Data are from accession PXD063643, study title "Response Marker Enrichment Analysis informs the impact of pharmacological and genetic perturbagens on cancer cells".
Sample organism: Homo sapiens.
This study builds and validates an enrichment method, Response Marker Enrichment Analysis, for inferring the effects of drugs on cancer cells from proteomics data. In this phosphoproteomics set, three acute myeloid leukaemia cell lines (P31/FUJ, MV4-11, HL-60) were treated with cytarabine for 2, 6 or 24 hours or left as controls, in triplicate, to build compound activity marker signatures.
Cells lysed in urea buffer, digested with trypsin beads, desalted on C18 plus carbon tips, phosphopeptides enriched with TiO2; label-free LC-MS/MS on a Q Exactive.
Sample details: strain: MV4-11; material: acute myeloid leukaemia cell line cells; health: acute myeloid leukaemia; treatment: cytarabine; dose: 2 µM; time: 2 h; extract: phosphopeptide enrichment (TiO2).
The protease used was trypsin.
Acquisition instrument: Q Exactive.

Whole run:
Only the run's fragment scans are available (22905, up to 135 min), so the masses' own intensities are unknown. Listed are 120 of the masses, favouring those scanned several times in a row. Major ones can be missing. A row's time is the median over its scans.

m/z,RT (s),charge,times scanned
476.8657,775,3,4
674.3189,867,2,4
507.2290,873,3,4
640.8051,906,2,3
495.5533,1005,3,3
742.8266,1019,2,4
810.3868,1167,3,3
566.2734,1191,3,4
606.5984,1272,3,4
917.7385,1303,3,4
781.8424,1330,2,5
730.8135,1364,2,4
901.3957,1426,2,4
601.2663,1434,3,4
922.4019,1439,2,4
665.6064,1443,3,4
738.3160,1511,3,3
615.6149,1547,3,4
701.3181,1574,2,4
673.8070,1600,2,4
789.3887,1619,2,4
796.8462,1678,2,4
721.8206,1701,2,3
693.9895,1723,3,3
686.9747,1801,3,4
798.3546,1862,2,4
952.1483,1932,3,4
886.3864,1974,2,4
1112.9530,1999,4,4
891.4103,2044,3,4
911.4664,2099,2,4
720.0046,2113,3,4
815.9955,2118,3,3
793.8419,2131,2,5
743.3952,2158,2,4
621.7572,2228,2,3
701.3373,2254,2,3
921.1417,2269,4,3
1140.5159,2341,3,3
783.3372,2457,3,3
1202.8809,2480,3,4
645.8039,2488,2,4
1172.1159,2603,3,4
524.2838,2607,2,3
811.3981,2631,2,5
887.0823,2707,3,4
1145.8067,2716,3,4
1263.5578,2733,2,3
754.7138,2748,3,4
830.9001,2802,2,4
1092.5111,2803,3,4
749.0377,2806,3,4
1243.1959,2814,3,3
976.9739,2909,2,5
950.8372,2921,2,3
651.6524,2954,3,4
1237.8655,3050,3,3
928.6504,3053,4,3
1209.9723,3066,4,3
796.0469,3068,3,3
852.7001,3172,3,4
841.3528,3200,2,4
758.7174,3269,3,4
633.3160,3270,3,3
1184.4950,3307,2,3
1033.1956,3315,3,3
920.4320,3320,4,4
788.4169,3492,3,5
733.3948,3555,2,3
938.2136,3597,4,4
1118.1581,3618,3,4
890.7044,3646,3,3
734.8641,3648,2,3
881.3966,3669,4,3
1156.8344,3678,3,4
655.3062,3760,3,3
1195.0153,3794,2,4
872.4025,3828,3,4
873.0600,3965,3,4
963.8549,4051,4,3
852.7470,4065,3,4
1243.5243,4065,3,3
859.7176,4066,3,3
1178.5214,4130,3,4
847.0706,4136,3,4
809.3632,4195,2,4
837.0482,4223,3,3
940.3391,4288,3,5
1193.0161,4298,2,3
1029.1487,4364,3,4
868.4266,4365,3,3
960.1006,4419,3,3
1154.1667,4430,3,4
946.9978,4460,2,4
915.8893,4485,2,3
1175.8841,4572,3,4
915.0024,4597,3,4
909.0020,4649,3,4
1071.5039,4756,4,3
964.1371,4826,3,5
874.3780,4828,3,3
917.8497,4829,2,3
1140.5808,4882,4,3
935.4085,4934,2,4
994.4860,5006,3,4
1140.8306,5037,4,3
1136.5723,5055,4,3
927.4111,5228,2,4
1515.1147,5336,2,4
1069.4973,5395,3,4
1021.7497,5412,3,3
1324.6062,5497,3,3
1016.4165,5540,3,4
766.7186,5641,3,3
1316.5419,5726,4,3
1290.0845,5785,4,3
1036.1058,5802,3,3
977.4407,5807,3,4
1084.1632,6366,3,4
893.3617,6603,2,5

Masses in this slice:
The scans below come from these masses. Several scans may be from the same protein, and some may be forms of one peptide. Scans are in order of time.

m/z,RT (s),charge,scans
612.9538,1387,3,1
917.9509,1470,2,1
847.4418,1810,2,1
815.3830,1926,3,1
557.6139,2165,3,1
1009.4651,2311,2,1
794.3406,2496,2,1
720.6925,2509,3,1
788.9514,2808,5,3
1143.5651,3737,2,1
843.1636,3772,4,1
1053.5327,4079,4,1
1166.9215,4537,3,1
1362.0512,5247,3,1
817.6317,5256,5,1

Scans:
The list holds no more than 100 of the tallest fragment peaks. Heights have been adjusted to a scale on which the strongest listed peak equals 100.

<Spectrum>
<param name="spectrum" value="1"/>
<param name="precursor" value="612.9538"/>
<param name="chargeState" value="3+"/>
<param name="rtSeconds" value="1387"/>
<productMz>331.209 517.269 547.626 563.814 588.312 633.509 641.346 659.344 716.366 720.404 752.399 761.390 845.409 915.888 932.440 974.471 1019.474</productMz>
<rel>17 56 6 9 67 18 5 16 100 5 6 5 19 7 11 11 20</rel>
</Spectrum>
Suggested sequence: SKAPGS(ph)PLSSEGAAGEGVR
Certainty: 0.65
Next best: S(ph)KAPGSPLSSEGAAGEGVR (0.25)
Too few site-determining ions to place the modification firmly.
From: CapZ-interacting protein (RCSD1, Q6JBY9)
Assigned peaks, assuming the first:
y3 331.209
y5 517.269
y6 588.312
y7 659.344
y8 716.366
y9 845.409
y10 932.440
y11 1019.474
b8-H3PO4 720.404

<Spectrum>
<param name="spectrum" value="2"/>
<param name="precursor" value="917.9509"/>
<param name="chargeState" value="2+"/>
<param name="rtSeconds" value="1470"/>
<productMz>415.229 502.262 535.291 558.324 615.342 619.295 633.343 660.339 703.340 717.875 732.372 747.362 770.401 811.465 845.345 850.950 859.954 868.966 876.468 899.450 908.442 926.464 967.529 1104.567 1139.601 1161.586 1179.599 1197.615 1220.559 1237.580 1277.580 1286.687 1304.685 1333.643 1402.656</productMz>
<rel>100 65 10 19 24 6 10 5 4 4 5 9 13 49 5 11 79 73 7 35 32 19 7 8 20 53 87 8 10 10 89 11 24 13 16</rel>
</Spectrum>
Suggested sequence: VGVSSKPDSS(ph)PVLSPGNK
Certainty: 0.70
Next best: VGVSSKPDS(ph)SPVLSPGNK (0.20)
Too few site-determining ions to place the modification firmly.
From: Misshapen-like kinase 1 (MINK1, Q8N4C8)
Assigned peaks, assuming the first:
y4 415.229
y5 502.262
y6 615.342
y8 811.465
y12 1277.580
y13^2 703.340
b6 558.324
b8 770.401
b12 1220.559
b13 1333.643
y10-H3PO4 967.529
y12-H3PO4 1179.599
b10-H3PO4 926.464
b14-H2O 1402.656
parent-H3PO4^2 868.966

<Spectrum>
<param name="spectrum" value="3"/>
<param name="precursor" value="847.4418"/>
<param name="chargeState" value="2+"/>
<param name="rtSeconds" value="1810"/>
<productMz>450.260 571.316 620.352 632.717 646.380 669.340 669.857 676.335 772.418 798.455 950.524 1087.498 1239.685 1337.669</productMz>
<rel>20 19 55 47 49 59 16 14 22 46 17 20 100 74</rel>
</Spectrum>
Suggested sequence: VGSLPLEKGS(ph)PVTTTK
Certainty: 0.90
From: G protein-regulated inducer of neurite outgrowth 1 (GPRIN1, Q7Z2K8)
Assigned peaks:
y4 450.260
y6 646.380
y12 1337.669
y12^2 669.340
y8-H3PO4 772.418
y12-H3PO4 1239.685
y12-H3PO4^2 620.352
b10-H3PO4 950.524
parent-H3PO4^2 798.455

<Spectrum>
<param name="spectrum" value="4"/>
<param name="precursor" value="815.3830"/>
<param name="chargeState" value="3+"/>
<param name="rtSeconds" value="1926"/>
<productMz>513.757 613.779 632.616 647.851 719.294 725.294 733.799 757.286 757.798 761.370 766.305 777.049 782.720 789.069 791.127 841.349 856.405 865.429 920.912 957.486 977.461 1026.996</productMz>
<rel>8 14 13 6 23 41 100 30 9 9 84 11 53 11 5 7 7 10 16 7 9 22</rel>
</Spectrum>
Suggested sequence: unassigned

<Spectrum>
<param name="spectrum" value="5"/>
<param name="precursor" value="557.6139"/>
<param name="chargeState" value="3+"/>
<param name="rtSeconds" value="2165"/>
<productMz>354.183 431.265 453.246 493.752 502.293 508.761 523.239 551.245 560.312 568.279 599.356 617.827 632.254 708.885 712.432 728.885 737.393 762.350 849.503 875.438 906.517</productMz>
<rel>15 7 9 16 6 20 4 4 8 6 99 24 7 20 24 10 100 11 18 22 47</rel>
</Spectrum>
Suggested sequence: VGS(ph)LDNVGHLPAGGAVK
Certainty: 0.99
From: Microtubule-associated protein 4 (MAP4, P27816)
Assigned peaks:
y5 431.265
y6 502.293
y7 599.356
y8 712.432
y9 849.503
y10 906.517
y12^2 560.312
y13^2 617.827
y15-H3PO4^2 708.885
y16-H3PO4^2 737.393
b6-H3PO4 568.279
PAGGAV internal 453.246

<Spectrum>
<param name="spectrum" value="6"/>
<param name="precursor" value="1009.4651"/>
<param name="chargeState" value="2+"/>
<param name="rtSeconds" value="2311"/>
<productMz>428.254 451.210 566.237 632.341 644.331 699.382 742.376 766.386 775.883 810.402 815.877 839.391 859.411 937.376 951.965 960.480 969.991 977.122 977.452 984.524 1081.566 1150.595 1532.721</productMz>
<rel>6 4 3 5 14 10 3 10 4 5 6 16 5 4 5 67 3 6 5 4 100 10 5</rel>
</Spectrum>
Suggested sequence: AMVSPFHS(ph)PPSTPSSPGVR
Certainty: 0.90
From: CapZ-interacting protein (RCSD1, Q6JBY9)
Assigned peaks:
y4 428.254
y7 699.382
y10 984.524
y11 1081.566
b8 937.376
b10^2 566.237
y12-H3PO4 1150.595
y13-H3PO4^2 644.331
y15-H3PO4^2 766.386
b8-H3PO4 839.391
parent-H3PO4^2 960.480

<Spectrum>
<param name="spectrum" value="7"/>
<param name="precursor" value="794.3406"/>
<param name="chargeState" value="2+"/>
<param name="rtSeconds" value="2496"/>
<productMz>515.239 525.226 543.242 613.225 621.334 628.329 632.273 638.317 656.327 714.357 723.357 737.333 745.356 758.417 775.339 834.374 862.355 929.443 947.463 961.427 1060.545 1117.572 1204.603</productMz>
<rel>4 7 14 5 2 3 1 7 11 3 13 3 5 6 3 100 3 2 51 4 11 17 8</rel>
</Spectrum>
Suggested sequence: S(ph)ESSGILPNTTDMR
Certainty: 0.70
Next best: SES(ph)SGILPNTTDMR (0.15)
Too few site-determining ions to place the modification firmly.
From: A-kinase anchor protein 1, mitochondrial (AKAP1, Q92667)
Assigned peaks, assuming the first:
y6 737.333
y7 834.374
y8 947.463
y9 1060.545
y10 1117.572
y11 1204.603
y8-H2O 929.443
b6-H3PO4 543.242
b7-H3PO4 656.327
parent-H3PO4^2 745.356

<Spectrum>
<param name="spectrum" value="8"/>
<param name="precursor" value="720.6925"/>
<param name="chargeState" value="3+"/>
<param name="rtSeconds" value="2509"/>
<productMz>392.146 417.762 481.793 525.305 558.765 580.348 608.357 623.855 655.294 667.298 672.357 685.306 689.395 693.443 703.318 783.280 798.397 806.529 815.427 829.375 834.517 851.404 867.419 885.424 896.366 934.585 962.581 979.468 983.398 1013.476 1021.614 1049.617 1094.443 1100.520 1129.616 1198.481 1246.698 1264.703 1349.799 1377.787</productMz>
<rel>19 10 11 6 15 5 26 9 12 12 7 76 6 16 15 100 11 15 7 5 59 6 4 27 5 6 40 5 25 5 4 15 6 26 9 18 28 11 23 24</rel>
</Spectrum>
Suggested sequence: GSRPPLILQSQSLPC(cam)SS(ph)PR
Certainty: 0.65
Next best: GSRPPLILQSQSLPC(cam)S(ph)SPR (0.25)
Too few site-determining ions to place the modification firmly.
From: Nipped-B-like protein (NIPBL, Q6KC79)
Assigned peaks, assuming the first:
y6 783.280
y6^2 392.146
y7 896.366
y8 983.398
y10 1198.481
b6 608.357
b8 834.517
b8^2 417.762
b9 962.581
b9^2 481.793
b10 1049.617
b10^2 525.305
b12 1264.703
b13 1377.787
b13^2 689.395
y6-H3PO4 685.306
y7-H3PO4 798.397
y8-H3PO4 885.424
y9-H3PO4 1013.476
y9-NH3 1094.443
y10-H3PO4 1100.520
b12-H2O 1246.698
b12-H2O^2 623.855
a9 934.585
a10 1021.614

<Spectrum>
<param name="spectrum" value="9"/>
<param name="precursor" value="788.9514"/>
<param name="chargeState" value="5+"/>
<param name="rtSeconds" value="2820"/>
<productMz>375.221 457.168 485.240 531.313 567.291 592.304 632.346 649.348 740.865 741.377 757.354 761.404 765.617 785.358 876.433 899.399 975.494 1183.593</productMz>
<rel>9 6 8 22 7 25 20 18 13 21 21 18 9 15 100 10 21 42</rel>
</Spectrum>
Suggested sequence: VQGEAVSNIQENTQT(ph)PTVQEESEEEEVDETGVEVK
Certainty: 0.25
Next best: VQGEAVS(ph)NIQENTQTPTVQEESEEEEVDETGVEVK (0.15); VQGEAVSNIQENTQTPTVQEES(ph)EEEEVDETGVEVK (0.10); VQGEAVSNIQENT(ph)QTPTVQEESEEEEVDETGVEVK (0.05)
Too few site-determining ions to place the modification firmly.
From: Nascent polypeptide-associated complex subunit alpha (NACA, Q13765), if the peptide is right
Assigned peaks, assuming the first:
y3 375.221
y5 531.313
y7 761.404
y8 876.433
y9 975.494
b5 485.240
parent-H2O^5 785.358

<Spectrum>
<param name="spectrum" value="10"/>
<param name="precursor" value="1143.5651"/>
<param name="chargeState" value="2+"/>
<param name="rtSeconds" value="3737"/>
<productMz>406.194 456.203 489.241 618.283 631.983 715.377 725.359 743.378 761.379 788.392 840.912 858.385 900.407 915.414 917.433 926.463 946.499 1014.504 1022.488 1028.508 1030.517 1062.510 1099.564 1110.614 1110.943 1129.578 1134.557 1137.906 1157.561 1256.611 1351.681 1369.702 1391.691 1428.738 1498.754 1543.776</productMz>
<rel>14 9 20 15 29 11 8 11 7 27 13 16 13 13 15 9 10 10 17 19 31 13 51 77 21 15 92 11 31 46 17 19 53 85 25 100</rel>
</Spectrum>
Suggested sequence: ELYLSHN(deam)GIEVIEGLENNNK
Certainty: 0.99
From: Protein phosphatase 1 regulatory subunit 7 (PPP1R7, Q15435)
Assigned peaks:
y4 489.241
y5 618.283
y7 788.392
y8 917.433
y9 1030.517
y10 1129.578
y13 1428.738
y14 1543.776
y15^2 840.912
y18^2 1022.488
b3 406.194
b6 743.378
b7 858.385
b8 915.414
b9 1028.508
b10 1157.561
b11 1256.611
b12 1369.702
b13 1498.754
y8-NH3 900.407
b6-H2O 725.359
b12-H2O 1351.681
a6 715.377
parent-H2O^2 1134.557

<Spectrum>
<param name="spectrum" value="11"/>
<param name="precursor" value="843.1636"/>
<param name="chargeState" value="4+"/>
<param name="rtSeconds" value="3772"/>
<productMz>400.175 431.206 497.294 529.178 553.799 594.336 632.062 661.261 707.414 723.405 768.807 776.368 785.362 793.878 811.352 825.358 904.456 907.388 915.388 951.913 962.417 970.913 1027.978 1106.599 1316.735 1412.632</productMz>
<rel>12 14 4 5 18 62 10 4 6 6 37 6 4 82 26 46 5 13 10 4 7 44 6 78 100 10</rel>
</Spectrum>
Suggested sequence: (pyro)-QHS(ph)LPSSEHLGADGGLYQIPLPSSQIPPQPR
Certainty: 0.60
Next best: (pyro)-QHSLPSS(ph)EHLGADGGLYQIPLPSSQIPPQPR (0.10); (pyro)-QHSLPS(ph)SEHLGADGGLYQIPLPSSQIPPQPR (0.10); (pyro)-QHSLPSSEHLGADGGLY(ph)QIPLPSSQIPPQPR (0.05)
Too few site-determining ions to place the modification firmly.
From: NCK-interacting protein with SH3 domain (NCKIPSD, Q9NZQ3)
Assigned peaks, assuming the first:
y5 594.336
y6 707.414
y10 1106.599
y10^2 553.799
y12 1316.735
b4 529.178
b15^2 768.807
b16^2 825.358
b18^2 970.913
b4-H3PO4 431.206
b16-H3PO4^2 776.368
b18-NH3^2 962.417

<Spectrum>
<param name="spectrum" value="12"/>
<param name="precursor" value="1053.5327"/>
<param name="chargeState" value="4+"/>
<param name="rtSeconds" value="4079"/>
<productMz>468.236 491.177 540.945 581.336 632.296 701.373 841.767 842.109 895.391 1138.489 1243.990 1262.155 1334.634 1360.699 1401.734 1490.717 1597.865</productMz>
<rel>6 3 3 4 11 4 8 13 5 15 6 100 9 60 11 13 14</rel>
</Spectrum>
Suggested sequence: DGVLTLANNVT(ph)PAKDVPPLSETEATPVPIKDMEIAQTQK
Certainty: 0.45
Next best: DGVLT(ph)LANNVTPAKDVPPLSETEATPVPIKDMEIAQTQK (0.15)
Too few site-determining ions to place the modification firmly.
From: Microtubule-associated protein 4 (MAP4, P27816), if the peptide is right
Assigned peaks, assuming the first:
y12 1401.734
y12^2 701.373
y14 1597.865
y23^2 1262.155
y23^3 841.767
y25-NH3^2 1360.699
b5-H2O 468.236
b6-H2O 581.336
y23^3 iso1 842.109

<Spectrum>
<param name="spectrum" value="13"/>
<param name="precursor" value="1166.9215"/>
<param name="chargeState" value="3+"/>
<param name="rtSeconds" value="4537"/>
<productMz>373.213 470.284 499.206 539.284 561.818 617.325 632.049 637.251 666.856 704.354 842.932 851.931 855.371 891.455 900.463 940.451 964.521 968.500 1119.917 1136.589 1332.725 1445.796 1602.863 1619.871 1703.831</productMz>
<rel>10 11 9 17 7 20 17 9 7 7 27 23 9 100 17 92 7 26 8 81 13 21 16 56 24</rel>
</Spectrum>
Suggested sequence: KILDPNTGEPAPVLSSPPPADVSTFLAFPS(ph)PEK
Certainty: 0.90
From: Ran GTPase-activating protein 1 (RANGAP1, P46060)
Assigned peaks:
y3 373.213
y5 637.251
y7 855.371
y17^2 940.451
b9 968.500
b11 1136.589
b12^2 617.325
b13 1332.725
b13^2 666.856
b14 1445.796
b16 1619.871
y5-H3PO4 539.284
y16-H3PO4^2 842.932
y17-H3PO4^2 891.455
b16-NH3 1602.863

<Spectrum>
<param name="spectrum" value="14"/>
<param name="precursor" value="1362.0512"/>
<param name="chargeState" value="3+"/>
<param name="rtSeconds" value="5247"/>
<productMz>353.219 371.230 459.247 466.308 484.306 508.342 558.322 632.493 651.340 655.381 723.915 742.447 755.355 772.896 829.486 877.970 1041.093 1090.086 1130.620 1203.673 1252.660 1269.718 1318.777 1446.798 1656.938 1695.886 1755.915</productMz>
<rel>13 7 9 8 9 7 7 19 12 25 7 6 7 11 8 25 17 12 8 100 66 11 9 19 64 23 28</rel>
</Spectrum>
Suggested sequence: LASVLLYSDYGIGEVPVEPLDVPLPSTIRPAS(ph)PVAGSPK
Certainty: 0.40
Next best: LASVLLYSDYGIGEVPVEPLDVPLPS(ph)TIRPASPVAGSPK (0.15)
Too few site-determining ions to place the modification firmly.
From: Bifunctional coenzyme A synthase (COASY, Q13057), if the peptide is right
Assigned peaks, assuming the first:
y6 558.322
y7 655.381
y15^2 772.896
y17^2 877.970
y21^2 1090.086
y24^2 1252.660
b4 371.230
b5 484.306
y15-H3PO4 1446.798
y15-H3PO4^2 723.915
y17-H3PO4 1656.938
y21-H3PO4^2 1041.093
y24-H3PO4^2 1203.673
b4-H2O 353.219
b5-H2O 466.308
b7-H2O 742.447
b8-H2O 829.486
PVEPLD internal 651.340

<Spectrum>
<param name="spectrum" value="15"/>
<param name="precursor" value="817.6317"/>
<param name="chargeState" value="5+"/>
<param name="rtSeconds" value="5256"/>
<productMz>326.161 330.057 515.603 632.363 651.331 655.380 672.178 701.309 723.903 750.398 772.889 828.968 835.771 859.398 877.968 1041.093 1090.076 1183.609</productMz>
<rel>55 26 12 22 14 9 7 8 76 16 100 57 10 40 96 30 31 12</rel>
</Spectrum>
Suggested sequence: LASVLLYSDYGIGEVPVEPLDVPLPSTIRPAS(ph)PVAGSPK
Certainty: 0.50
From: Bifunctional coenzyme A synthase (COASY, Q13057), if the peptide is right
Assigned peaks:
y7 655.380
y15^2 772.889
y15^3 515.603
y17^2 877.968
y21^2 1090.076
y15-H3PO4^2 723.903
y17-H3PO4^2 828.968
y21-H3PO4^2 1041.093

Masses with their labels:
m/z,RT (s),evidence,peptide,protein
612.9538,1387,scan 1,SKAPGS(ph)PLSSEGAAGEGVR (site uncertain),RCSD1
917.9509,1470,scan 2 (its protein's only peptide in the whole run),VGVSSKPDSS(ph)PVLSPGNK (site uncertain),MINK1 (rests on one peptide)
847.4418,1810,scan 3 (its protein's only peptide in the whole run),VGSLPLEKGS(ph)PVTTTK,GPRIN1 (rests on one peptide)
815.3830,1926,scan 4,unknown,-
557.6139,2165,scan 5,VGS(ph)LDNVGHLPAGGAVK,MAP4
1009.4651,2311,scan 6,AMVSPFHS(ph)PPSTPSSPGVR,RCSD1
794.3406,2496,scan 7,S(ph)ESSGILPNTTDMR (site uncertain),AKAP1
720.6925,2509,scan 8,GSRPPLILQSQSLPC(cam)SS(ph)PR (site uncertain),NIPBL
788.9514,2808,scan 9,VQGEAVSNIQENTQT(ph)PTVQEESEEEEVDETGVEVK (only a guess),"NACA, if the peptide is right"
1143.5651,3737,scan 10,ELYLSHN(deam)GIEVIEGLENNNK,PPP1R7
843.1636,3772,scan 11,(pyro)-QHS(ph)LPSSEHLGADGGLYQIPLPSSQIPPQPR (site uncertain),NCKIPSD
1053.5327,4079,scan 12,DGVLTLANNVT(ph)PAKDVPPLSETEATPVPIKDMEIAQTQK (only a guess),"MAP4, if the peptide is right"
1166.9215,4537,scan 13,KILDPNTGEPAPVLSSPPPADVSTFLAFPS(ph)PEK,RANGAP1
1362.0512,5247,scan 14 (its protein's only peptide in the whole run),LASVLLYSDYGIGEVPVEPLDVPLPSTIRPAS(ph)PVAGSPK (only a guess),"COASY, if the peptide is right (rests on one peptide)"
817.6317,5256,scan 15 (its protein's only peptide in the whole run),LASVLLYSDYGIGEVPVEPLDVPLPSTIRPAS(ph)PVAGSPK (only a guess),"COASY, if the peptide is right (rests on one peptide)"

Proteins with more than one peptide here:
- Scans 1 and 6: 2 peptides of CapZ-interacting protein (RCSD1, Q6JBY9). These scans cover residues 113-131 and 211-229 of its 416 residues.